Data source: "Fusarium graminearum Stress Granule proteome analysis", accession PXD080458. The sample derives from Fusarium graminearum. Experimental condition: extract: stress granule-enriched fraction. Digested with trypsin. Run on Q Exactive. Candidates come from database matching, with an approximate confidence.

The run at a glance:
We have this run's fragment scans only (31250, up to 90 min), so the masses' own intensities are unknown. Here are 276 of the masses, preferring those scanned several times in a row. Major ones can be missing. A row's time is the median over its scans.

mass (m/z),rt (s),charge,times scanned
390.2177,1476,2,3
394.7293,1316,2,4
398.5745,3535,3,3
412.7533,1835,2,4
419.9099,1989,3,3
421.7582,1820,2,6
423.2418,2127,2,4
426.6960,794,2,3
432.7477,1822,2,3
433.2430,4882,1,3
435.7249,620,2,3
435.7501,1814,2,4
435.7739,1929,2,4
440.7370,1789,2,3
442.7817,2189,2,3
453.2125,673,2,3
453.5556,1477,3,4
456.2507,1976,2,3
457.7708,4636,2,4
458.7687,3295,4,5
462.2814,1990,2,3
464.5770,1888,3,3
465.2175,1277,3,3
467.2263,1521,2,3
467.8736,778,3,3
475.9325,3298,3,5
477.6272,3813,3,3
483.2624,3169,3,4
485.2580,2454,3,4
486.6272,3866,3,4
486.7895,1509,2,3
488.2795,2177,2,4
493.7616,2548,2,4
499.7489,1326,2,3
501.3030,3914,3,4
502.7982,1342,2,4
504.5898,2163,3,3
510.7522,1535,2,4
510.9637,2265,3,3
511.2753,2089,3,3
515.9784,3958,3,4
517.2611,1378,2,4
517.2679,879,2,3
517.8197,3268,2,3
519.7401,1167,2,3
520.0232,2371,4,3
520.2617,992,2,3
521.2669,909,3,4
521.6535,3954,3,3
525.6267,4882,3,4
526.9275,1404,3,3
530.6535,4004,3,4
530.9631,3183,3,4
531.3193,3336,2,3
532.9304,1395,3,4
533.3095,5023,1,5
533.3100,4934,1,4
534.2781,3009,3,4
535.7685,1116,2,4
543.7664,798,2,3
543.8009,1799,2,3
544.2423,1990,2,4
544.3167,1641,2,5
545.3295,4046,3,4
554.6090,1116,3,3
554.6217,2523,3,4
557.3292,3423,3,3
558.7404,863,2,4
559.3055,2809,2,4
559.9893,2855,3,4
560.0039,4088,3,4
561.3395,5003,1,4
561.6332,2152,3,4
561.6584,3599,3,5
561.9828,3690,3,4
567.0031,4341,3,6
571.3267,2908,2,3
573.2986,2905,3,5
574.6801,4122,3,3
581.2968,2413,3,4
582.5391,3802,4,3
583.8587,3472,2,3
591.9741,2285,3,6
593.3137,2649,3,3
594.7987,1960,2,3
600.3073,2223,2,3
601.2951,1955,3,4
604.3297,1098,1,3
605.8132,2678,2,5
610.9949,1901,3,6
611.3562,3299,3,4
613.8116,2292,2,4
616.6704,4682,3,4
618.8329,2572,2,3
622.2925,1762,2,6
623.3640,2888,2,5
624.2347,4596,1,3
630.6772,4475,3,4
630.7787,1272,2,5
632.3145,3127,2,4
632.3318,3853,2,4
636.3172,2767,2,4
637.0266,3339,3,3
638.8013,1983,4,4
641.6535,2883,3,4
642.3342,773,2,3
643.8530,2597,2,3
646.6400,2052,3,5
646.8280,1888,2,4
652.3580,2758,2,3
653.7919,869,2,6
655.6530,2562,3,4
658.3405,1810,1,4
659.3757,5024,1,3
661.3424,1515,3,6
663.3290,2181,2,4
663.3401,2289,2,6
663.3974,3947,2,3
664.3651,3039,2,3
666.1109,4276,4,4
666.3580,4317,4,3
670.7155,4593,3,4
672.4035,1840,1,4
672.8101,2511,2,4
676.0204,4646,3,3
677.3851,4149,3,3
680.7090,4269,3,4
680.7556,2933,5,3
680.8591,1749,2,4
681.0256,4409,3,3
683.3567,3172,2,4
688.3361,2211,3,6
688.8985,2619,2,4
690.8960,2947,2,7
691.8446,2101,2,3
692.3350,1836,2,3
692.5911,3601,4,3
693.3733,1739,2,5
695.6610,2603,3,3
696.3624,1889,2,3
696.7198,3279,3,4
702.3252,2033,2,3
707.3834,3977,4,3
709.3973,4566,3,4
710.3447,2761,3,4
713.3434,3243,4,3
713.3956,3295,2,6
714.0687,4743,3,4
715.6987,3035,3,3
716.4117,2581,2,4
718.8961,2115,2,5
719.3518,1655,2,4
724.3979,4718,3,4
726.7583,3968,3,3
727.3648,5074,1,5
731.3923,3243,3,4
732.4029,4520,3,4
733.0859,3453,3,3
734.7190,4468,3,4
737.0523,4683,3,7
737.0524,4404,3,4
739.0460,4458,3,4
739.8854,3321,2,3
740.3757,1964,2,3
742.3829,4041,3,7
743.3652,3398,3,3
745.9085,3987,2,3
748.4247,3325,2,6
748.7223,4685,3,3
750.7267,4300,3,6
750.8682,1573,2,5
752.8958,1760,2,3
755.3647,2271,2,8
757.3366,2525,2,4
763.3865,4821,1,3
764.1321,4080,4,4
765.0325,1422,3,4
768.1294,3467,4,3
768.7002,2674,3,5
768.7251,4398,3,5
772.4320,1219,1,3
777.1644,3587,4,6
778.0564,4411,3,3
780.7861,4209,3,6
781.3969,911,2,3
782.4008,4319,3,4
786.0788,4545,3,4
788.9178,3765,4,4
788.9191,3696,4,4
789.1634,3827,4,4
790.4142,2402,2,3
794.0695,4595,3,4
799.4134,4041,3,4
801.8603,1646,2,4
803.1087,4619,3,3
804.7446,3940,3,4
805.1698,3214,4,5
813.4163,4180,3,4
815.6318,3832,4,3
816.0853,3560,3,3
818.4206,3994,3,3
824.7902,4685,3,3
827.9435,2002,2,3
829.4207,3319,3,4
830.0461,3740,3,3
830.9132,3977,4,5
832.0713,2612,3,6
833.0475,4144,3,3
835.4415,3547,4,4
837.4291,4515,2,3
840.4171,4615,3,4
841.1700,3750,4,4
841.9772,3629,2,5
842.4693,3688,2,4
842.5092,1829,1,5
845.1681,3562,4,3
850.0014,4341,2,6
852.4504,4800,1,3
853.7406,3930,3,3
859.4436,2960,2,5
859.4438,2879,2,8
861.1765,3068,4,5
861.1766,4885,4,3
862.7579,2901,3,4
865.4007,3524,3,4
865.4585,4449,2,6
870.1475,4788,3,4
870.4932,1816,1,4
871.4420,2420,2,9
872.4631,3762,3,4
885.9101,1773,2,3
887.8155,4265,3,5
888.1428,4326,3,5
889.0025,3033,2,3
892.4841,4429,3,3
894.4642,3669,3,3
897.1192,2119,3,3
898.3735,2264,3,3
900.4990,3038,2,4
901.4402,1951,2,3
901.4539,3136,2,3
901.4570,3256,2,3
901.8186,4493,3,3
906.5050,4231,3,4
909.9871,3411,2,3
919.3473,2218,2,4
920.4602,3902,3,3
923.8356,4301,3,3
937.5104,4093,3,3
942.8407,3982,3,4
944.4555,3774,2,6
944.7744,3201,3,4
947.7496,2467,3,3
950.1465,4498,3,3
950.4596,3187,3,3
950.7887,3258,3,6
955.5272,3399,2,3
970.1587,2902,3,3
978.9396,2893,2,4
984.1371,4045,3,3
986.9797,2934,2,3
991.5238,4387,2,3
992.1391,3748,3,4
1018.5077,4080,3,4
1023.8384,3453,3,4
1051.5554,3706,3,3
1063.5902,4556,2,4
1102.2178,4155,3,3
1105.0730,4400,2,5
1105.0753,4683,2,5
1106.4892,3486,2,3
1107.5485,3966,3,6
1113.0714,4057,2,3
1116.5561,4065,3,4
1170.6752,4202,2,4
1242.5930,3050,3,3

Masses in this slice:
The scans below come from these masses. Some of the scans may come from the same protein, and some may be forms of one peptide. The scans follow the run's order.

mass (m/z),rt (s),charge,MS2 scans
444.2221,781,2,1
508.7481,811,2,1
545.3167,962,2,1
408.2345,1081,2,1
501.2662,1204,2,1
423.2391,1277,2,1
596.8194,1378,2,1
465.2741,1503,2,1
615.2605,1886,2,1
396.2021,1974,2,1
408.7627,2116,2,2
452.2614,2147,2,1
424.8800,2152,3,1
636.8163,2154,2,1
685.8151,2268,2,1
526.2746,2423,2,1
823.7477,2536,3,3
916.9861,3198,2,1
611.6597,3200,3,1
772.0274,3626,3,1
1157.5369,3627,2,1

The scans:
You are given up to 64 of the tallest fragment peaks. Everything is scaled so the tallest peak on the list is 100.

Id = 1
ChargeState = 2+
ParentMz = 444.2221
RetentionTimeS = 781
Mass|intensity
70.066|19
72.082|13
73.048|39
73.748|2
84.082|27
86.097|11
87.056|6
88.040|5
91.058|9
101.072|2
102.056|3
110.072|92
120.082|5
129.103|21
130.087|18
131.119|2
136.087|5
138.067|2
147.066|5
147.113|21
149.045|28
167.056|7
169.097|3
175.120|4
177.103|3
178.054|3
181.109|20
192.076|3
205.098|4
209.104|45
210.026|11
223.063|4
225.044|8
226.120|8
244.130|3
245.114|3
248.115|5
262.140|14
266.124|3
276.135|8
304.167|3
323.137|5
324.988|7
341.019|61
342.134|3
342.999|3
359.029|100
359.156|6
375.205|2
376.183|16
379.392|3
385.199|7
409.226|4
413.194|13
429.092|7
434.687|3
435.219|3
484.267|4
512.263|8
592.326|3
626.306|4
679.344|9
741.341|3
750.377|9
Identified fragments: 147.11 [y(1) +K], 262.14 [y(2) +D], 376.18 [y(3) +N], 679.34 [y(6) +GFV], 750.38 [y(7) +A], 209.10 [b(2) +HA], 266.12 [b(3) +G], 413.19 [b(4) +F], 512.26 [b(5) +V], 626.31 [b(6) +N], 741.34 [b(7) +D], 129.10 [y(1)-H2O], 130.09 [y(1)-NH3], 244.13 [y(2)-H2O], 245.11 [y(2)-NH3], 359.16 [y(3)-NH3], 248.12 [b(3)-H2O], 181.11 [a(2)], 385.20 [a(4)], 484.27 [a(5)], 435.22 [precursor-H2O^2], 177.10 [int. GF-CO], 205.10 [int. GF], 276.14 [int. AGF], 304.17 [int. GFV], 375.21 [int. AGFV], 72.08 [imm V], 84.08 [imm K-NH3], 87.06 [imm N], 88.04 [imm D], 110.07 [imm H], 120.08 [imm F]
Likeliest peptide: HAGFVNDK
Certainty: high

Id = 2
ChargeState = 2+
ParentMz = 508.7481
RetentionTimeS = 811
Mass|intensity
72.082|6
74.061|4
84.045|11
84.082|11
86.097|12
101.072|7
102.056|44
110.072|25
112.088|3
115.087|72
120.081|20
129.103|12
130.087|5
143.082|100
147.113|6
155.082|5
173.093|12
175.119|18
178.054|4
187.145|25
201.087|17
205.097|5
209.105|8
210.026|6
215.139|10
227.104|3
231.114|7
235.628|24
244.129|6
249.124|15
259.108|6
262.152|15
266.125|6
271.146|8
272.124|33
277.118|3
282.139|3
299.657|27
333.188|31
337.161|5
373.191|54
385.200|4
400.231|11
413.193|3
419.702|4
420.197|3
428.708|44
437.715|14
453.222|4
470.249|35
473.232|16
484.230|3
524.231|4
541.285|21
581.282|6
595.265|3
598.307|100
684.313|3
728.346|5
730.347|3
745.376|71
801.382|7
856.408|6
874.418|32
Identified fragments: 175.12 [y(1) +R], 262.15 [y(2) +S], 333.19 [y(3) +A], 470.25 [y(4) +H], 541.29 [y(5) +A], 271.15 [y(5)^2], 598.31 [y(6) +G], 299.66 [y(6)^2], 745.38 [y(7) +F], 373.19 [y(7)^2], 874.42 [y(8) +E], 437.72 [y(8)^2], 473.23 [y(9)^2 +A], 143.08 [b(2) +AA], 272.12 [b(3) +E], 684.31 [b(7)], 453.22 [y(4)-NH3], 581.28 [y(6)-NH3], 728.35 [y(7)-NH3], 856.41 [y(8)-H2O], 428.71 [y(8)-H2O^2], 115.09 [a(2)], 244.13 [a(3)], 173.09 [int. AE-CO], 201.09 [int. AE], 205.10 [int. FG], 209.11 [int. AH], 249.12 [int. EF-CO], 259.11 [int. EF-H2O], 266.13 [int. GAH], 277.12 [int. EF], 337.16 [int. GAHA], 413.19 [int. FGAH], 84.05 [imm E-H2O], 102.06 [imm E], 110.07 [imm H], 112.09 [imm R-NH3], 120.08 [imm F]
Likeliest peptide: AAEFGAHASR
Certainty: high

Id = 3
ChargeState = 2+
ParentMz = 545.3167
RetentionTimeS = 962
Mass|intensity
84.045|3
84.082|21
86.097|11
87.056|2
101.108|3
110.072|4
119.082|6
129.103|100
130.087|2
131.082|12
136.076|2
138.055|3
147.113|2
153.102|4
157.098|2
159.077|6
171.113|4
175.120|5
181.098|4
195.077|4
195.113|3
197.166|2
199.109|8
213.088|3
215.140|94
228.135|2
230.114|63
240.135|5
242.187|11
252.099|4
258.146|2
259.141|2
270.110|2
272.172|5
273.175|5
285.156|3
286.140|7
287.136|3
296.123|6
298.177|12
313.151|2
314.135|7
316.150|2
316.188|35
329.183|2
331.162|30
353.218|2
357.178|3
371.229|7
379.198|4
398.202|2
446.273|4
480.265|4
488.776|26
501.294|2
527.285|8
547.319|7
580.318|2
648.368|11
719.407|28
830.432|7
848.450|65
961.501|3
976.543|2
Identified fragments: 175.12 [y(1) +R], 446.27 [y(4) +GIT], 547.32 [y(5) +T], 648.37 [y(6) +T], 719.41 [y(7) +A], 848.45 [y(8) +E], 976.54 [y(9) +K], 488.78 [y(9)^2], 242.19 [b(2) +IK], 371.23 [b(3) +E], 259.14 [y(2)-NH3], 830.43 [y(8)-H2O], 480.27 [y(9)-NH3^2], 353.22 [b(3)-H2O], 329.18 [int. KEA], 331.16 [int. ATTG], 84.05 [imm E-H2O], 84.08 [imm K-NH3], 86.10 [imm L/I], 101.11 [imm K]
Likeliest peptide: IKEATTGITR
Certainty: high

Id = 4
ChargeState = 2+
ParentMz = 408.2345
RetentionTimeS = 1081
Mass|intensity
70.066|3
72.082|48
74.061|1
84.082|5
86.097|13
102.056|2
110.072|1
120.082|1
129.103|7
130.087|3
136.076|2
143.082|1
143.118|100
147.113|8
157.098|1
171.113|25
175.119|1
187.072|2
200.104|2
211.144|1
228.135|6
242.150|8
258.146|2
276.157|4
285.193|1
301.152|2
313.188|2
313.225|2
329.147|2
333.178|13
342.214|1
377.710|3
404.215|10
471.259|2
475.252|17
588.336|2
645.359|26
Identified fragments: 147.11 [y(1) +K], 276.16 [y(2) +E], 333.18 [y(3) +G], 404.22 [y(4) +A], 475.25 [y(5) +A], 588.34 [y(6) +I], 645.36 [y(7) +G], 171.11 [b(2) +AV], 228.14 [b(3) +G], 129.10 [y(1)-H2O], 130.09 [y(1)-NH3], 258.15 [y(2)-H2O], 143.12 [a(2)], 143.08 [int. AA], 157.10 [int. VG], 187.07 [int. GE], 200.10 [int. AAG], 242.15 [int. GIA], 313.19 [int. GIAA], 329.15 [int. AAGE], 72.08 [imm V], 84.08 [imm K-NH3], 86.10 [imm L/I], 102.06 [imm E]
Likeliest peptide: AVGIAAGEK
Certainty: high

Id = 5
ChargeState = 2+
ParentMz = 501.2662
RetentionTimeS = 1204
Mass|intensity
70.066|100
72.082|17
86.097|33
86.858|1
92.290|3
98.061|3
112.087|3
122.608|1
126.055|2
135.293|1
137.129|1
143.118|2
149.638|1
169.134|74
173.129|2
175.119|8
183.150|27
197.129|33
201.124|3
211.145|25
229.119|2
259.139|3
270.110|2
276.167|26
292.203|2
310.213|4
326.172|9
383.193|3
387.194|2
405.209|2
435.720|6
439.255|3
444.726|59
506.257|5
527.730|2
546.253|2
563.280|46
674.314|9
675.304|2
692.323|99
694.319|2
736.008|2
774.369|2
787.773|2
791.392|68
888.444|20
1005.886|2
Identified fragments: 175.12 [y(1) +R], 276.17 [y(2) +T], 405.21 [y(3) +E], 506.26 [y(4) +T], 563.28 [y(5) +G], 692.32 [y(6) +E], 791.39 [y(7) +V], 888.44 [y(8) +P], 444.73 [y(8)^2], 211.15 [b(2) +LP], 310.21 [b(3) +V], 439.26 [b(4) +E], 259.14 [y(2)-NH3], 546.25 [y(5)-NH3], 674.31 [y(6)-H2O], 774.37 [y(7)-NH3], 435.72 [y(8)-H2O^2], 292.20 [b(3)-H2O], 183.15 [a(2)], 169.13 [int. PV-CO], 197.13 [int. PV], 201.12 [int. VE-CO], 229.12 [int. VE], 326.17 [int. PVE], 383.19 [int. PVEG], 70.07 [imm P], 72.08 [imm V], 86.10 [imm L/I], 112.09 [imm R-NH3]
Likeliest peptide: LPVEGTETR
Certainty: high

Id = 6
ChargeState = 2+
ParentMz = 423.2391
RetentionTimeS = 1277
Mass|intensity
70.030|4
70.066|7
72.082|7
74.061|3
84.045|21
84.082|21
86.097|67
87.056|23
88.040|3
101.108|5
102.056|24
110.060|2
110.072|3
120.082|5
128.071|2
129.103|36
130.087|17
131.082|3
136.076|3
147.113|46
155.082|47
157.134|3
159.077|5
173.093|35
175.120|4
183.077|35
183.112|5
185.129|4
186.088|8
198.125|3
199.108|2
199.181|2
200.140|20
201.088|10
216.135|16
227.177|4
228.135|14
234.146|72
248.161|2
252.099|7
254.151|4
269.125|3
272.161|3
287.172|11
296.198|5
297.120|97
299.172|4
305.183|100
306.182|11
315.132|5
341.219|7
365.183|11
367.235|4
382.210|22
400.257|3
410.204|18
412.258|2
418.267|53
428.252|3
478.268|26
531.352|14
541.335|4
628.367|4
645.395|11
Identified fragments: 147.11 [y(1) +K], 234.15 [y(2) +S], 305.18 [y(3) +A], 418.27 [y(4) +I], 531.35 [y(5) +L], 645.40 [y(6) +N], 201.09 [b(2) +EA], 315.13 [b(3) +N], 129.10 [y(1)-H2O], 130.09 [y(1)-NH3], 216.14 [y(2)-H2O], 287.17 [y(3)-H2O], 400.26 [y(4)-H2O], 628.37 [y(6)-NH3], 183.08 [b(2)-H2O], 297.12 [b(3)-H2O], 410.20 [b(4)-H2O], 102.06 [a(1)], 173.09 [a(2)], 131.08 [int. AS-CO], 157.13 [int. IA-CO], 159.08 [int. AS], 185.13 [int. IA], 186.09 [int. AN], 199.18 [int. LI-CO], 200.14 [int. NL-CO], 227.18 [int. LI], 228.14 [int. NL], 254.15 [int. IAS-H2O], 272.16 [int. IAS], 299.17 [int. ANL], 341.22 [int. NLI], 412.26 [int. ANLI], 84.05 [imm E-H2O], 84.08 [imm K-NH3], 86.10 [imm L/I], 87.06 [imm N], 101.11 [imm K]
Likeliest peptide: EANLIASK
Certainty: high

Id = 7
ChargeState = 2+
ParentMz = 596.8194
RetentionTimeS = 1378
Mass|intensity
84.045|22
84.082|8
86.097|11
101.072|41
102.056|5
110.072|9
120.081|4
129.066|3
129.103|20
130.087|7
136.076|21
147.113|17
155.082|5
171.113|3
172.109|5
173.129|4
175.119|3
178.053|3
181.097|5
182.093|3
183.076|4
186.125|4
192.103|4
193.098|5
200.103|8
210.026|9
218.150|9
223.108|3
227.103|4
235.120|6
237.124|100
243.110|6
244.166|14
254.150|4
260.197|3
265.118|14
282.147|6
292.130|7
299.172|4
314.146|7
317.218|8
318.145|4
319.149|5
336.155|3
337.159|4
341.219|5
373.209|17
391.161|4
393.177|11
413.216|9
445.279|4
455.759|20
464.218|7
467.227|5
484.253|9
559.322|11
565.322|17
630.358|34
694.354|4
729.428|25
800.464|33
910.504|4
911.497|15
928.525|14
Identified fragments: 147.11 [y(1) +K], 218.15 [y(2) +A], 317.22 [y(3) +V], 445.28 [y(4) +Q], 559.32 [y(5) +N], 630.36 [y(6) +A], 729.43 [y(7) +V], 800.46 [y(8) +A], 928.53 [y(9) +Q], 265.12 [b(2) +TY], 393.18 [b(3) +Q], 464.22 [b(4) +A], 129.10 [y(1)-H2O], 130.09 [y(1)-NH3], 911.50 [y(9)-NH3], 237.12 [a(2)], 171.11 [int. AV], 172.11 [int. QA-CO], 200.10 [int. QA], 243.11 [int. NQ], 292.13 [int. YQ], 299.17 [int. QAV], 314.15 [int. ANQ], 413.22 [int. VANQ], 84.05 [imm Q-NH3], 84.08 [imm K-NH3], 101.07 [imm Q], 136.08 [imm Y]
Likeliest peptide: TYQAVANQVAK
Certainty: high

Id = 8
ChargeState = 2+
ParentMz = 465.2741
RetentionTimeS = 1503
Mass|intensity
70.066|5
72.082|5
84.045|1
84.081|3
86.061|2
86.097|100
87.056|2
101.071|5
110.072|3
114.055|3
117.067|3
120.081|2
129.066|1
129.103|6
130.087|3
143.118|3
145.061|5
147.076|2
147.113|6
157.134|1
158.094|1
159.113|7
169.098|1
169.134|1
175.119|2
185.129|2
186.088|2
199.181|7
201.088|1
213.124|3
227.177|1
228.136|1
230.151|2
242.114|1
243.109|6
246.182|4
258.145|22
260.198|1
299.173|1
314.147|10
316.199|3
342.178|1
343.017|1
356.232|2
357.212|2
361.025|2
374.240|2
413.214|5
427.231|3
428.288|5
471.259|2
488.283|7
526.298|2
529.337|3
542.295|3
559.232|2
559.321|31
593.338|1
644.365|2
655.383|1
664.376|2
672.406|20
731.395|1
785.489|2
Identified fragments: 147.11 [y(1) +K], 246.18 [y(2) +V], 374.24 [y(3) +Q], 488.28 [y(4) +N], 559.32 [y(5) +A], 672.41 [y(6) +I], 785.49 [y(7) +L], 145.06 [b(2) +SG], 258.15 [b(3) +L], 129.10 [y(1)-H2O], 130.09 [y(1)-NH3], 356.23 [y(3)-H2O], 357.21 [y(3)-NH3], 471.26 [y(4)-NH3], 542.30 [y(5)-NH3], 655.38 [y(6)-NH3], 117.07 [a(2)], 230.15 [a(3)], 157.13 [int. IA-CO], 158.09 [int. AN-CO], 185.13 [int. IA], 186.09 [int. AN], 199.18 [int. LI-CO], 227.18 [int. LI], 228.14 [int. QV], 243.11 [int. NQ], 299.17 [int. IAN], 314.15 [int. ANQ], 342.18 [int. NQV], 413.21 [int. ANQV], 427.23 [int. IANQ], 72.08 [imm V], 84.05 [imm Q-NH3], 84.08 [imm K-NH3], 86.10 [imm L/I], 87.06 [imm N], 101.07 [imm Q]
Likeliest peptide: SGLIANQVK
Certainty: high

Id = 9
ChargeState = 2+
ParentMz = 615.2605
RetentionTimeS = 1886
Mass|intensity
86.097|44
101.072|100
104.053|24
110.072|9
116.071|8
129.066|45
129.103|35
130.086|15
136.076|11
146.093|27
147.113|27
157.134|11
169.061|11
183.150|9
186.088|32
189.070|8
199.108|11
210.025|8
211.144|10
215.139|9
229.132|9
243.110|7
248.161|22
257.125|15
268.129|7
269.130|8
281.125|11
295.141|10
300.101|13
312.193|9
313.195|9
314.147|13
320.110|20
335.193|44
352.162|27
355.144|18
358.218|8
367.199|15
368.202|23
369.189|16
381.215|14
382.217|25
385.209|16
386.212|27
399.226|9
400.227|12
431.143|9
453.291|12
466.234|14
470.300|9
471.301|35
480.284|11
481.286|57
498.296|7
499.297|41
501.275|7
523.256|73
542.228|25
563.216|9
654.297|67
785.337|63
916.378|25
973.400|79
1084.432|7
Identified fragments: 147.11 [y(1) +K], 248.16 [y(2) +T], 335.19 [y(3) +S], 466.23 [y(4) +M], 523.26 [y(5) +G], 654.30 [y(6) +M], 785.34 [y(7) +M], 916.38 [y(8) +M], 973.40 [y(9) +G], 129.07 [b(2) +AG], 257.13 [b(3) +Q], 314.15 [b(4) +G], 129.10 [y(1)-H2O], 130.09 [y(1)-NH3], 1084.43 [y(10)-NH3], 542.23 [y(10)-H2O^2], 101.07 [a(2)], 229.13 [a(3)], 186.09 [int. GQ], 189.07 [int. GM], 243.11 [int. GQG], 320.11 [int. GMM], 104.05 [imm M]
Likeliest peptide: AGQGMMMGMSTK
Certainty: high

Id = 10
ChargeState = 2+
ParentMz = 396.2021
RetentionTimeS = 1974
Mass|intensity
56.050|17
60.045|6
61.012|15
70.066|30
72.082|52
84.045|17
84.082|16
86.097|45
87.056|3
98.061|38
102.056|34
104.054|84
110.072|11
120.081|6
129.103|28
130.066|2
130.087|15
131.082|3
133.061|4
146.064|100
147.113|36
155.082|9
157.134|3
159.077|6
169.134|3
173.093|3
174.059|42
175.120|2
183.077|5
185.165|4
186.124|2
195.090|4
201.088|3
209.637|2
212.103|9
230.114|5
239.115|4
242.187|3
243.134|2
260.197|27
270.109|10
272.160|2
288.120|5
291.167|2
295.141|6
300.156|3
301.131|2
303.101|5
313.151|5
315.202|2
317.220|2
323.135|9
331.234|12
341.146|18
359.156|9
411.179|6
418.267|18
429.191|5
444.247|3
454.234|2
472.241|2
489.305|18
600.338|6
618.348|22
Identified fragments: 147.11 [y(1) +K], 260.20 [y(2) +L], 331.23 [y(3) +A], 418.27 [y(4) +S], 209.64 [y(4)^2], 489.31 [y(5) +A], 618.35 [y(6) +E], 174.06 [b(1) +[Acetyl]-M], 303.10 [b(2) +E], 129.10 [y(1)-H2O], 130.09 [y(1)-NH3], 242.19 [y(2)-H2O], 600.34 [y(6)-H2O], 146.06 [a(1)], 131.08 [int. AS-CO], 159.08 [int. AS], 173.09 [int. EA-CO], 183.08 [int. EA-H2O], 201.09 [int. EA], 212.10 [int. ASA-H2O], 230.11 [int. ASA], 270.11 [int. EAS-H2O], 272.16 [int. SAL], 288.12 [int. EAS], 359.16 [int. EASA], 60.05 [imm S], 84.05 [imm E-H2O], 84.08 [imm K-NH3], 86.10 [imm L/I], 102.06 [imm E], 104.05 [imm M]
Likeliest peptide: [Acetyl]-MEASALK
Certainty: high

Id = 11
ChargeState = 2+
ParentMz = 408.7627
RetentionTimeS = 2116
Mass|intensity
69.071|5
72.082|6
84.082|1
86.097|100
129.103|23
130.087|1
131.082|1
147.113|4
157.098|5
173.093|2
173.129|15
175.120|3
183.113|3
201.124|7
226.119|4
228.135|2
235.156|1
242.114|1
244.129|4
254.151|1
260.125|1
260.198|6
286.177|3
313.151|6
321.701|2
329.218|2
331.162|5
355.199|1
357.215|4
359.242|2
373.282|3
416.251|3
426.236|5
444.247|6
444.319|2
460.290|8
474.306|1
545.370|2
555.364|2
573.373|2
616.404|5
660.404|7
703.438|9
Identified fragments: 147.11 [y(1) +K], 260.20 [y(2) +I], 373.28 [y(3) +L], 444.32 [y(4) +A], 545.37 [y(5) +T], 616.40 [y(6) +A], 703.44 [y(7) +S], 201.12 [b(2) +IS], 444.25 [b(5) +ATA], 129.10 [y(1)-H2O], 130.09 [y(1)-NH3], 183.11 [b(2)-H2O], 254.15 [b(3)-H2O], 355.20 [b(4)-H2O], 426.24 [b(5)-H2O], 173.13 [a(2)], 416.25 [a(5)], 173.09 [int. AT], 226.12 [int. ATA-H2O], 242.11 [int. SAT-H2O], 244.13 [int. ATA], 260.13 [int. SAT], 286.18 [int. TAL], 331.16 [int. SATA], 357.22 [int. ATAL], 84.08 [imm K-NH3], 86.10 [imm L/I]
Likeliest peptide: ISATALIK
Certainty: high

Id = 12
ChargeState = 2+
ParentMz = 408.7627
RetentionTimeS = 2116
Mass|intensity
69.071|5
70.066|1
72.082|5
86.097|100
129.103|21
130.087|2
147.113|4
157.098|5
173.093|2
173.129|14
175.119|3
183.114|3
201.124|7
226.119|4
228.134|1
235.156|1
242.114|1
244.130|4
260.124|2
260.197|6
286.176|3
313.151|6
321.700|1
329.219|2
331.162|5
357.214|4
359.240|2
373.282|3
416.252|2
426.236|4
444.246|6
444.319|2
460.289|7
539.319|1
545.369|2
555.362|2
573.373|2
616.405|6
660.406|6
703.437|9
The same precursor as scan 11 and at about the same time. The peaks in common include that scan's b(5), y(1), y(2), y(3), y(4), y(5), y(6) and y(7).
Identified fragments: 147.11 [y(1) +K], 260.20 [y(2) +I], 373.28 [y(3) +L], 444.32 [y(4) +A], 545.37 [y(5) +T], 616.41 [y(6) +A], 703.44 [y(7) +S], 201.12 [b(2) +IS], 444.25 [b(5) +ATA], 129.10 [y(1)-H2O], 130.09 [y(1)-NH3], 183.11 [b(2)-H2O], 426.24 [b(5)-H2O], 539.32 [b(6)-H2O], 173.13 [a(2)], 416.25 [a(5)], 173.09 [int. AT], 226.12 [int. ATA-H2O], 242.11 [int. SAT-H2O], 244.13 [int. ATA], 260.12 [int. SAT], 286.18 [int. TAL], 331.16 [int. SATA], 357.21 [int. ATAL], 86.10 [imm L/I]
Likeliest peptide: ISATALIK
Certainty: high

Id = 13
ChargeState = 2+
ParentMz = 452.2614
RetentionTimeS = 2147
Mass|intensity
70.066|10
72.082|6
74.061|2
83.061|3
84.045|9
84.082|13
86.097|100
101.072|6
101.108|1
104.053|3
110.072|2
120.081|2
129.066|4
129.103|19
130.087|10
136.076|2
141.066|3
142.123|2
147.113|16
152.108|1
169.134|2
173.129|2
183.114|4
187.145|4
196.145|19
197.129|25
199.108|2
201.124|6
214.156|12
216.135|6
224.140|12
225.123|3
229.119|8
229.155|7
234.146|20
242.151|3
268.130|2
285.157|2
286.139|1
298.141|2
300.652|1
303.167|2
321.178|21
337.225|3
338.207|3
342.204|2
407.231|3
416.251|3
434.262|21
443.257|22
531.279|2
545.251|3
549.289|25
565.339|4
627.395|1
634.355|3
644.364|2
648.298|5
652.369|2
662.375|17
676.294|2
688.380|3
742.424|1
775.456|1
Identified fragments: 147.11 [y(1) +K], 234.15 [y(2) +S], 321.18 [y(3) +S], 434.26 [y(4) +L], 549.29 [y(5) +D], 662.38 [y(6) +L], 775.46 [y(7) +L], 242.15 [b(2) +QL], 129.10 [y(1)-H2O], 130.09 [y(1)-NH3], 216.14 [y(2)-H2O], 303.17 [y(3)-H2O], 416.25 [y(4)-H2O], 531.28 [y(5)-H2O], 644.36 [y(6)-H2O], 224.14 [b(2)-H2O], 225.12 [b(2)-NH3], 337.23 [b(3)-H2O], 338.21 [b(3)-NH3], 565.34 [b(5)-H2O], 652.37 [b(6)-H2O], 101.07 [a(1)], 214.16 [a(2)], 443.26 [precursor-H2O^2], 173.13 [int. LS-CO], 183.11 [int. LS-H2O], 201.12 [int. LS], 229.12 [int. LD], 342.20 [int. LLD], 84.05 [imm Q-NH3], 84.08 [imm K-NH3], 86.10 [imm L/I], 101.11 [imm K]
Likeliest peptide: QLLDLSSK
Certainty: high

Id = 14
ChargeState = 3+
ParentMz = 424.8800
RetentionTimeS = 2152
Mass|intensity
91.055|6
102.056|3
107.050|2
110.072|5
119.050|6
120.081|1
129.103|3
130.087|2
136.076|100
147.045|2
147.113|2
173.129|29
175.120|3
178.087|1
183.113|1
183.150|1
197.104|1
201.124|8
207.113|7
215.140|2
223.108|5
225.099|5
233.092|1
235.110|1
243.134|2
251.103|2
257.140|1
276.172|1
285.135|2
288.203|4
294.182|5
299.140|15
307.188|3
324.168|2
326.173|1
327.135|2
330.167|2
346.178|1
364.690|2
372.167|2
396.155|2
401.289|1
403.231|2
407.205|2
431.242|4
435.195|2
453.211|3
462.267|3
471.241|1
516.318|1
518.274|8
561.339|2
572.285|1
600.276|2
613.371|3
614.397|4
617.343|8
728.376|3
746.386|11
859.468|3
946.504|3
Identified fragments: 147.11 [y(1) +K], 294.18 [y(2) +F], 431.24 [y(3) +H], 518.27 [y(4) +S], 617.34 [y(5) +V], 746.39 [y(6) +E], 859.47 [y(7) +L], 946.50 [y(8) +S], 327.14 [b(2) +YY], 129.10 [y(1)-H2O], 130.09 [y(1)-NH3], 276.17 [y(2)-H2O], 728.38 [y(6)-H2O], 364.69 [y(6)-H2O^2], 396.16 [b(3)-H2O], 299.14 [a(2)], 173.13 [int. SL-CO], 183.11 [int. SL-H2O], 197.10 [int. SH-CO], 201.12 [int. SL], 215.14 [int. LE-CO], 223.11 [int. YS-CO], 225.10 [int. SH], 233.09 [int. YS-H2O], 243.13 [int. LE], 251.10 [int. YS], 257.14 [int. HF-CO], 285.14 [int. HF], 324.17 [int. VSH], 330.17 [int. SLE], 372.17 [int. SHF], 453.21 [int. EVSH], 102.06 [imm E], 110.07 [imm H], 120.08 [imm F], 136.08 [imm Y]
Likeliest peptide: YYSLEVSHFK
Certainty: high

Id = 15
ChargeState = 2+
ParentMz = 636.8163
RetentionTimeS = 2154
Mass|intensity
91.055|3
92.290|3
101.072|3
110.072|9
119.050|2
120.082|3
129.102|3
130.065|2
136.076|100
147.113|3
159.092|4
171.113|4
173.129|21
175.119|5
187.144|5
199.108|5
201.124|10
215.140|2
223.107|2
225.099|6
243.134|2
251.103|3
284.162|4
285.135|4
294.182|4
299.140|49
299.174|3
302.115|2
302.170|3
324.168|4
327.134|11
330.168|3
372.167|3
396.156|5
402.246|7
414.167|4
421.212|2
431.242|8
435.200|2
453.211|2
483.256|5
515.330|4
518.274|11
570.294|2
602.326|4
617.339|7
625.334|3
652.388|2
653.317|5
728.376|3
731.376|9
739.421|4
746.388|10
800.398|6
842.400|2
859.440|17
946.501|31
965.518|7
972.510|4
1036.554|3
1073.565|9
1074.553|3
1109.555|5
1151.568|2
The same neutral mass as scan 14, at another charge and at about the same time. Recurring here: scan 14's b(2), y(1), y(2), y(3), y(4), y(5), y(6) and y(8).
Identified fragments: 147.11 [y(1) +K], 294.18 [y(2) +F], 431.24 [y(3) +H], 518.27 [y(4) +S], 617.34 [y(5) +V], 746.39 [y(6) +E], 946.50 [y(8) +SL], 327.13 [b(2) +YY], 414.17 [b(3) +S], 842.40 [b(7)], 129.10 [y(1)-H2O], 728.38 [y(6)-H2O], 396.16 [b(3)-H2O], 299.14 [a(2)], 173.13 [int. SL-CO], 201.12 [int. SL], 215.14 [int. LE-CO], 223.11 [int. YS-CO], 225.10 [int. SH], 243.13 [int. LE], 251.10 [int. YS], 285.14 [int. HF], 324.17 [int. VSH], 330.17 [int. SLE], 372.17 [int. SHF], 453.21 [int. EVSH], 110.07 [imm H], 120.08 [imm F], 136.08 [imm Y]
Likeliest peptide: YYSLEVSHFK
Certainty: high
Probably mixed in: TPTQAAWDAPESHIGVAR, charge 3, m/z 636.32; its peaks: 175.12 [y(1)], 199.11 [b(2)], 402.25 [y(4)], 515.33 [y(5)], 570.29 [b(6)], 652.39 [y(6)], 739.42 [y(7)], 965.52 [y(9)], 1036.55 [y(10)]

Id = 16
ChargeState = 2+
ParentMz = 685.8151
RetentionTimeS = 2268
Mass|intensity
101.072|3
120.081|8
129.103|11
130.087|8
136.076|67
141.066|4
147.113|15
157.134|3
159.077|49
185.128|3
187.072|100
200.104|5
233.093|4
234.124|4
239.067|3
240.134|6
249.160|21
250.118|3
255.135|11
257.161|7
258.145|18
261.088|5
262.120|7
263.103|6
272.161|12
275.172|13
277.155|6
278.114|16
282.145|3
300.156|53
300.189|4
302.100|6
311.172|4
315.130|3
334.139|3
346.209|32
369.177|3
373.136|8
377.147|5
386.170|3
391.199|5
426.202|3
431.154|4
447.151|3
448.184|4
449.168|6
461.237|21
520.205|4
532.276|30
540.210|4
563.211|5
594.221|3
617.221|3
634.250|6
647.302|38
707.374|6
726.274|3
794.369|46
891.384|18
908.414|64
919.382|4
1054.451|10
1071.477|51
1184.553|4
Identified fragments: 147.11 [y(1) +K], 275.17 [y(2) +Q], 346.21 [y(3) +A], 461.24 [y(4) +D], 532.28 [y(5) +A], 647.30 [y(6) +D], 794.37 [y(7) +F], 908.41 [y(8) +N], 1071.48 [y(9) +Y], 1184.55 [y(10) +L], 187.07 [b(2) +DA], 300.16 [b(3) +L], 129.10 [y(1)-H2O], 130.09 [y(1)-NH3], 257.16 [y(2)-H2O], 258.15 [y(2)-NH3], 891.38 [y(8)-NH3], 1054.45 [y(9)-NH3], 282.15 [b(3)-H2O], 159.08 [a(2)], 272.16 [a(3)], 157.13 [int. AL-CO], 185.13 [int. AL], 200.10 [int. AQ], 234.12 [int. NF-CO], 249.16 [int. LY-CO], 250.12 [int. YN-CO], 262.12 [int. NF], 263.10 [int. FD], 277.16 [int. LY], 278.11 [int. YN], 302.10 [int. DAD], 315.13 [int. DAQ], 334.14 [int. FDA], 373.14 [int. DADA], 377.15 [int. NFD], 386.17 [int. ADAQ], 391.20 [int. LYN], 448.18 [int. NFDA], 449.17 [int. FDAD], 540.21 [int. YNFD], 101.07 [imm Q], 120.08 [imm F], 136.08 [imm Y]
Likeliest peptide: DALYNFDADAQK
Certainty: high

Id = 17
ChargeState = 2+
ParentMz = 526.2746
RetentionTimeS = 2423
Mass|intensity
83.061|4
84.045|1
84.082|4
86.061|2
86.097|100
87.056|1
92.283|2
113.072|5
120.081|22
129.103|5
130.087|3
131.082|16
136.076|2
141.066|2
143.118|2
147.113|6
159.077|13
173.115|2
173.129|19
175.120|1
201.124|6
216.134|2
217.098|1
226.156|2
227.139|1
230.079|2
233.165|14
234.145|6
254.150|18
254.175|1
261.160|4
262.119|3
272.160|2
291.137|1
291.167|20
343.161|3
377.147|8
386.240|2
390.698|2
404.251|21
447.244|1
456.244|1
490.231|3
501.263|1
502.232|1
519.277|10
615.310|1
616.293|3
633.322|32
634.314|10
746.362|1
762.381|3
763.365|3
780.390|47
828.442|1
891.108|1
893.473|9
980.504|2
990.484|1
Identified fragments: 147.11 [y(1) +K], 234.15 [y(2) +S], 291.17 [y(3) +G], 404.25 [y(4) +L], 519.28 [y(5) +D], 633.32 [y(6) +N], 780.39 [y(7) +F], 390.70 [y(7)^2], 893.47 [y(8) +L], 447.24 [y(8)^2], 980.50 [y(9) +S], 159.08 [b(2) +AS], 272.16 [b(3) +L], 129.10 [y(1)-H2O], 130.09 [y(1)-NH3], 216.13 [y(2)-H2O], 386.24 [y(4)-H2O], 501.26 [y(5)-H2O], 615.31 [y(6)-H2O], 616.29 [y(6)-NH3], 762.38 [y(7)-H2O], 763.37 [y(7)-NH3], 141.07 [b(2)-H2O], 254.15 [b(3)-H2O], 131.08 [a(2)], 173.13 [int. SL-CO], 201.12 [int. SL], 230.08 [int. ND], 233.17 [int. LF-CO], 261.16 [int. LF], 262.12 [int. FN], 343.16 [int. NDL], 377.15 [int. FND], 490.23 [int. LFND], 84.08 [imm K-NH3], 86.10 [imm L/I], 87.06 [imm N], 120.08 [imm F]
Likeliest peptide: ASLFNDLGSK
Certainty: high

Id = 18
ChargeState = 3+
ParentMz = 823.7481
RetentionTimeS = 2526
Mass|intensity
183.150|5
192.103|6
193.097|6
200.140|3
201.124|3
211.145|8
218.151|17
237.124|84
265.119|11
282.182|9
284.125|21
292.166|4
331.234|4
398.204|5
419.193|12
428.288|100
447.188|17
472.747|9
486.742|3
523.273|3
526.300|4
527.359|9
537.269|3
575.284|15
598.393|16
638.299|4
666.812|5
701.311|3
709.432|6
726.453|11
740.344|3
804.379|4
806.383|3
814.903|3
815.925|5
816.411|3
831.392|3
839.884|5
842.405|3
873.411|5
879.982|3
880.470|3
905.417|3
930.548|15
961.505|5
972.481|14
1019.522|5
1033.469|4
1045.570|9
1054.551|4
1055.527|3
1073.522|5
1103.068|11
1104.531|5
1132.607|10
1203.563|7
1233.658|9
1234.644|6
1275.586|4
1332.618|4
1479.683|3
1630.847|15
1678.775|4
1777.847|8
Identified fragments: 218.15 [y(2) +AK], 331.23 [y(3) +L], 428.29 [y(4) +P], 527.36 [y(5) +V], 598.39 [y(6) +A], 726.45 [y(7) +Q], 930.55 [y(9) +GF], 1045.57 [y(10) +D], 1132.61 [y(11) +S], 1233.66 [y(12) +T], 1630.85 [y(17)], 815.93 [y(17)^2], 879.98 [y(18)^2 +K], 961.51 [y(19)^2 +Y], 1054.55 [y(21)^2 +AD], 1103.07 [y(22)^2 +P], 265.12 [b(2) +TY], 200.14 [y(2)-H2O], 201.12 [y(2)-NH3], 709.43 [y(7)-NH3], 237.12 [a(2)], 183.15 [int. PL-CO], 211.15 [int. PL], 282.18 [int. PLA], 284.13 [int. PAD], 292.17 [int. YK], 398.20 [int. PSGGV], 447.19 [int. YPAD], 575.28 [int. PADYK]
Likeliest peptide: TYPADYKPSGGVTSDGFQAVPLAK
Certainty: high

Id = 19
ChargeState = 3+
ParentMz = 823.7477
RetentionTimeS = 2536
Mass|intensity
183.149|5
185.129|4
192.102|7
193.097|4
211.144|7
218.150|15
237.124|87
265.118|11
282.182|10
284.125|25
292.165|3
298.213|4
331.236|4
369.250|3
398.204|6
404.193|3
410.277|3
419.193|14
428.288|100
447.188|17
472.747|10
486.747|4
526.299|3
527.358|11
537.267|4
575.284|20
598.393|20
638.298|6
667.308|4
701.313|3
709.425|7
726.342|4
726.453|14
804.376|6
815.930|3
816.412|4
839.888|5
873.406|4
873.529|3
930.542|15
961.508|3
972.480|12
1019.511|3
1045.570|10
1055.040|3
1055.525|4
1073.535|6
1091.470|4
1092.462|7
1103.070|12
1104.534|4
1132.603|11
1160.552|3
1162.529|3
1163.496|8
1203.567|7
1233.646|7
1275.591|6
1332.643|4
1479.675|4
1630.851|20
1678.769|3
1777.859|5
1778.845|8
The same precursor as scan 18 and at about the same time. Recurring here: that scan's y(9), y(10), y(11), y(12), y(17), y(17)^2, y(19)^2 and y(22)^2.
Identified fragments: 218.15 [y(2) +AK], 331.24 [y(3) +L], 428.29 [y(4) +P], 527.36 [y(5) +V], 598.39 [y(6) +A], 726.45 [y(7) +Q], 873.53 [y(8) +F], 930.54 [y(9) +G], 1045.57 [y(10) +D], 1132.60 [y(11) +S], 1233.65 [y(12) +T], 1630.85 [y(17)], 815.93 [y(17)^2], 961.51 [y(19)^2 +YK], 1103.07 [y(22)^2 +PAD], 265.12 [b(2) +TY], 410.28 [y(4)-H2O], 709.43 [y(7)-NH3], 237.12 [a(2)], 183.15 [int. PL-CO], 185.13 [int. LA], 211.14 [int. PL], 282.18 [int. PLA], 284.13 [int. PAD], 292.17 [int. YK], 398.20 [int. PSGGV], 404.19 [int. GFQA], 447.19 [int. YPAD], 575.28 [int. PADYK]
Likeliest peptide: TYPADYKPSGGVTSDGFQAVPLAK
Certainty: high

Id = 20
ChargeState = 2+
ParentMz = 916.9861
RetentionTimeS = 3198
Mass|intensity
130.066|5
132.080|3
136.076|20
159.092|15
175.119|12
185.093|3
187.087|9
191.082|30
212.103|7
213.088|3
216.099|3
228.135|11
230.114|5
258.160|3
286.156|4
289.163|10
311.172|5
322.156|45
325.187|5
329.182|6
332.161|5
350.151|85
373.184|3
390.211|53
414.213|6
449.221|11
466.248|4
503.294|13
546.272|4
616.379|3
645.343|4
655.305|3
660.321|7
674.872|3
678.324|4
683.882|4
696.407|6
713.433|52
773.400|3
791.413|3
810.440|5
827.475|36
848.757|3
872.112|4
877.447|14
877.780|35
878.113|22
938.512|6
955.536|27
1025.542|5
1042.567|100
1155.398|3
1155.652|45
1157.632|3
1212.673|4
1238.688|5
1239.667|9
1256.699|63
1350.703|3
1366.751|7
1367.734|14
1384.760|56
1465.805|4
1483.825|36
Identified fragments: 175.12 [y(1) +R], 289.16 [y(2) +N], 390.21 [y(3) +T], 503.29 [y(4) +I], 616.38 [y(5) +L], 713.43 [y(6) +P], 827.48 [y(7) +N], 955.54 [y(8) +Q], 1042.57 [y(9) +S], 1155.65 [y(10) +L], 1256.70 [y(11) +T], 1384.76 [y(12) +Q], 1483.83 [y(13) +V], 350.15 [b(2) +YW], 449.22 [b(3) +V], 678.32 [b(5) +QT], 791.41 [b(6) +L], 373.18 [y(3)-NH3], 696.41 [y(6)-NH3], 938.51 [y(8)-NH3], 1025.54 [y(9)-NH3], 1238.69 [y(11)-H2O], 1239.67 [y(11)-NH3], 1366.75 [y(12)-H2O], 1367.73 [y(12)-NH3], 683.88 [y(12)-H2O^2], 1465.81 [y(13)-H2O], 660.32 [b(5)-H2O], 773.40 [b(6)-H2O], 322.16 [a(2)], 212.10 [int. NP], 216.10 [int. SQ], 228.14 [int. VQ], 230.11 [int. QT], 258.16 [int. WV-CO], 286.16 [int. WV], 311.17 [int. VQT-H2O], 325.19 [int. NPL], 329.18 [int. VQT], 414.21 [int. WVQ], 136.08 [imm Y], 159.09 [imm W]
Likeliest peptide: YWVQTLSQNPLITNR
Certainty: high

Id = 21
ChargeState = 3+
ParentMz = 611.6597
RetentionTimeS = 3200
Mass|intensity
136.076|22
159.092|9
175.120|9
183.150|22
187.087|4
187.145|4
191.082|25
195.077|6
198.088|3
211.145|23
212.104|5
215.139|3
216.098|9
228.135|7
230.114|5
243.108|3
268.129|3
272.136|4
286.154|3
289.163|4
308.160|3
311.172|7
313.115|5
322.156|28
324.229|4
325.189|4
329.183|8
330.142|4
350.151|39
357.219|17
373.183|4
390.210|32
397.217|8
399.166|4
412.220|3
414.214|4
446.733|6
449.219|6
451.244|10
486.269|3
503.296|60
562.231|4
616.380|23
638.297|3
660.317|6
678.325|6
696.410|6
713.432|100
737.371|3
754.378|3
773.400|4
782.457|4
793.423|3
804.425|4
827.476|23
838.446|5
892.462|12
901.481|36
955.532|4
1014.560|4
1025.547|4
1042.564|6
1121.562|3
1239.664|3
The same neutral mass as scan 20, at another charge and at about the same time. Shared peaks include scan 20's y(2), y(3), y(4), y(5), y(6), y(7), y(8) and y(9).
Identified fragments: 175.12 [y(1) +R], 289.16 [y(2) +N], 390.21 [y(3) +T], 503.30 [y(4) +I], 616.38 [y(5) +L], 713.43 [y(6) +P], 357.22 [y(6)^2], 827.48 [y(7) +N], 955.53 [y(8) +Q], 1042.56 [y(9) +S], 350.15 [b(2) +YW], 449.22 [b(3) +V], 678.33 [b(5) +QT], 272.14 [y(2)-NH3], 373.18 [y(3)-NH3], 486.27 [y(4)-NH3], 696.41 [y(6)-NH3], 1025.55 [y(9)-NH3], 1239.66 [y(11)-NH3], 660.32 [b(5)-H2O], 773.40 [b(6)-H2O], 322.16 [a(2)], 183.15 [int. PL-CO], 187.15 [int. TL-CO], 198.09 [int. SQ-H2O], 211.15 [int. PL], 212.10 [int. NP], 215.14 [int. TL], 216.10 [int. SQ], 228.14 [int. VQ], 230.11 [int. QT], 243.11 [int. QN], 286.15 [int. WV], 311.17 [int. VQT-H2O], 324.23 [int. PLI], 325.19 [int. NPL], 329.18 [int. VQT], 330.14 [int. SQN], 414.21 [int. WVQ], 136.08 [imm Y], 159.09 [imm W]
Likeliest peptide: YWVQTLSQNPLITNR
Certainty: high

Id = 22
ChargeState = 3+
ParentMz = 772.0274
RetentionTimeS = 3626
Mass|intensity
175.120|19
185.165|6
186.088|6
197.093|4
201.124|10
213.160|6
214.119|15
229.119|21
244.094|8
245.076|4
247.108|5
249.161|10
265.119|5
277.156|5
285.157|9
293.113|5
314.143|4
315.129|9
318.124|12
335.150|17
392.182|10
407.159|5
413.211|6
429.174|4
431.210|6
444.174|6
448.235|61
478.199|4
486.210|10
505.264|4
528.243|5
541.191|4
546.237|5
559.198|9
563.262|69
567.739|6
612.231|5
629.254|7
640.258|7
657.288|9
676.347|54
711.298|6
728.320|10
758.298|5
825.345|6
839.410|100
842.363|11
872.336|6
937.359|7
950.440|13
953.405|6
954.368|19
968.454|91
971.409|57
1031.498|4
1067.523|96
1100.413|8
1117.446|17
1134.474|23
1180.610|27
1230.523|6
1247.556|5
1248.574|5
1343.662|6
Identified fragments: 175.12 [y(1) +R], 335.15 [y(2) +C[Carbamidomethyl]], 448.24 [y(3) +L], 563.26 [y(4) +D], 676.35 [y(5) +L], 839.41 [y(6) +Y], 968.45 [y(7) +E], 1067.52 [y(8) +V], 1180.61 [y(9) +I], 1343.66 [y(10) +Y], 214.12 [b(2) +VN], 285.16 [b(3) +A], 413.21 [b(4) +Q], 528.24 [b(5) +D], 657.29 [b(6) +E], 728.32 [b(7) +A], 842.36 [b(8) +N], 971.41 [b(9) +E], 1134.47 [b(10) +Y], 1247.56 [b(11) +I], 318.12 [y(2)-NH3], 431.21 [y(3)-NH3], 546.24 [y(4)-NH3], 950.44 [y(7)-H2O], 197.09 [b(2)-NH3], 640.26 [b(6)-NH3], 711.30 [b(7)-NH3], 825.35 [b(8)-NH3], 953.41 [b(9)-H2O], 1117.45 [b(10)-NH3], 1230.52 [b(11)-NH3], 185.17 [int. IV-CO], 186.09 [int. NA], 201.12 [int. VE-CO], 213.16 [int. IV], 229.12 [int. VE], 244.09 [int. QD], 245.08 [int. DE], 249.16 [int. YI-CO], 265.12 [int. EY-CO], 277.16 [int. YI], 293.11 [int. EY], 315.13 [int. AQD], 392.18 [int. VEY], 407.16 [int. NEY], 429.17 [int. NAQD], 444.17 [int. AQDE], 505.26 [int. EYIV]
Likeliest peptide: VNAQDEANEYIVEYLDLC[Carbamidomethyl]R
Certainty: high

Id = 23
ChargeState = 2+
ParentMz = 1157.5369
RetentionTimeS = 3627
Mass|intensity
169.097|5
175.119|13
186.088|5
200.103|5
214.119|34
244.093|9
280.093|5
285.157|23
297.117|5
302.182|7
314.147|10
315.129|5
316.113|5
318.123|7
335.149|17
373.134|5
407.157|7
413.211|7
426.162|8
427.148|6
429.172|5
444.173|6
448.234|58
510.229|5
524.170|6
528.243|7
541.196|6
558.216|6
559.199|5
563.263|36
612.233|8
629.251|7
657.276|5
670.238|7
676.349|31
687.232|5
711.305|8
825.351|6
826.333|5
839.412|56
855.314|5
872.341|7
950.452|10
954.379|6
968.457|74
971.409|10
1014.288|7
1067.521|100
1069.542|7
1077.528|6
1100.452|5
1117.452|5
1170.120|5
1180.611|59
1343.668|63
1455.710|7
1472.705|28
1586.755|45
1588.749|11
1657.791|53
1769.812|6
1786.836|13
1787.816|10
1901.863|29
The same neutral mass as scan 22, in a different charge state and at about the same time. Recurring here: that scan's y(3), y(4), y(5), y(6), y(7), y(8), y(9) and y(10).
Identified fragments: 175.12 [y(1) +R], 335.15 [y(2) +C[Carbamidomethyl]], 448.23 [y(3) +L], 563.26 [y(4) +D], 676.35 [y(5) +L], 839.41 [y(6) +Y], 968.46 [y(7) +E], 1067.52 [y(8) +V], 1180.61 [y(9) +I], 1343.67 [y(10) +Y], 1472.71 [y(11) +E], 1586.76 [y(12) +N], 1657.79 [y(13) +A], 1786.84 [y(14) +E], 1901.86 [y(15) +D], 214.12 [b(2) +VN], 285.16 [b(3) +A], 413.21 [b(4) +Q], 528.24 [b(5) +D], 971.41 [b(9)], 318.12 [y(2)-NH3], 1769.81 [y(14)-NH3], 510.23 [b(5)-H2O], 954.38 [b(9)-NH3], 1117.45 [b(10)-NH3], 186.09 [int. NA], 200.10 [int. AQ], 244.09 [int. QD], 314.15 [int. NAQ], 315.13 [int. AQD], 316.11 [int. DEA], 373.13 [int. QDE], 407.16 [int. NEY], 429.17 [int. NAQD], 444.17 [int. AQDE]
Likeliest peptide: VNAQDEANEYIVEYLDLC[Carbamidomethyl]R
Certainty: high

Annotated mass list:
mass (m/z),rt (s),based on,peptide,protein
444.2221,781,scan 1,HAGFVNDK,Ribosomal eL28/Mak16 domain-containing protein (A0A2H3HIY4)
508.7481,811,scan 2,AAEFGAHASR,RRI1
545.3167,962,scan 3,IKEATTGITR,RRI1
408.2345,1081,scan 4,AVGIAAGEK,Ribosomal eL28/Mak16 domain-containing protein (A0A2H3HIY4)
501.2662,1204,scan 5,LPVEGTETR,RRI1
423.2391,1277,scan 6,EANLIASK,RRI1
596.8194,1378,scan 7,TYQAVANQVAK,Ribosomal eL28/Mak16 domain-containing protein (A0A2H3HIY4)
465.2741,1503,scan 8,SGLIANQVK,RRI1
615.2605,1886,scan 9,AGQGMMMGMSTK,RRI1
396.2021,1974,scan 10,[Acetyl]-MEASALK,RRI1
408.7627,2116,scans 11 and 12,ISATALIK,RRI1
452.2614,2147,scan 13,QLLDLSSK,RRI1
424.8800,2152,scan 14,YYSLEVSHFK,RRI1
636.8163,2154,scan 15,YYSLEVSHFK,RRI1
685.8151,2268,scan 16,DALYNFDADAQK,RRI1
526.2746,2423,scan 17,ASLFNDLGSK,RRI1
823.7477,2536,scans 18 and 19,TYPADYKPSGGVTSDGFQAVPLAK,RRI1
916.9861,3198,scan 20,YWVQTLSQNPLITNR,RRI1
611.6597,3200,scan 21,YWVQTLSQNPLITNR,RRI1
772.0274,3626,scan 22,VNAQDEANEYIVEYLDLC[Carbamidomethyl]R,RRI1
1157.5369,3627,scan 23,VNAQDEANEYIVEYLDLC[Carbamidomethyl]R,RRI1

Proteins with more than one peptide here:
- Scans 1, 4 and 7: 3 peptides of Ribosomal eL28/Mak16 domain-containing protein (FUG_LOCUS477642, A0A2H3HIY4, Gibberella zeae). These scans cover residues 52-68 and 101-111 of its 159 residues.
- Scans 2, 3, 5, 6, 8, 9, 10, 11, 12, 13, 14, 15, 16, 17, 18, 19, 20, 21, 22 and 23: 15 peptides of COP9 signalosome complex subunit 5 (RRI1, Q4IJM4, Gibberella zeae). These scans cover residues 1-7, 23-34, 54-61, 95-122, 185-228, 243-257, 263-280, 283-294, 306-313 and 316-334 of its 340 residues.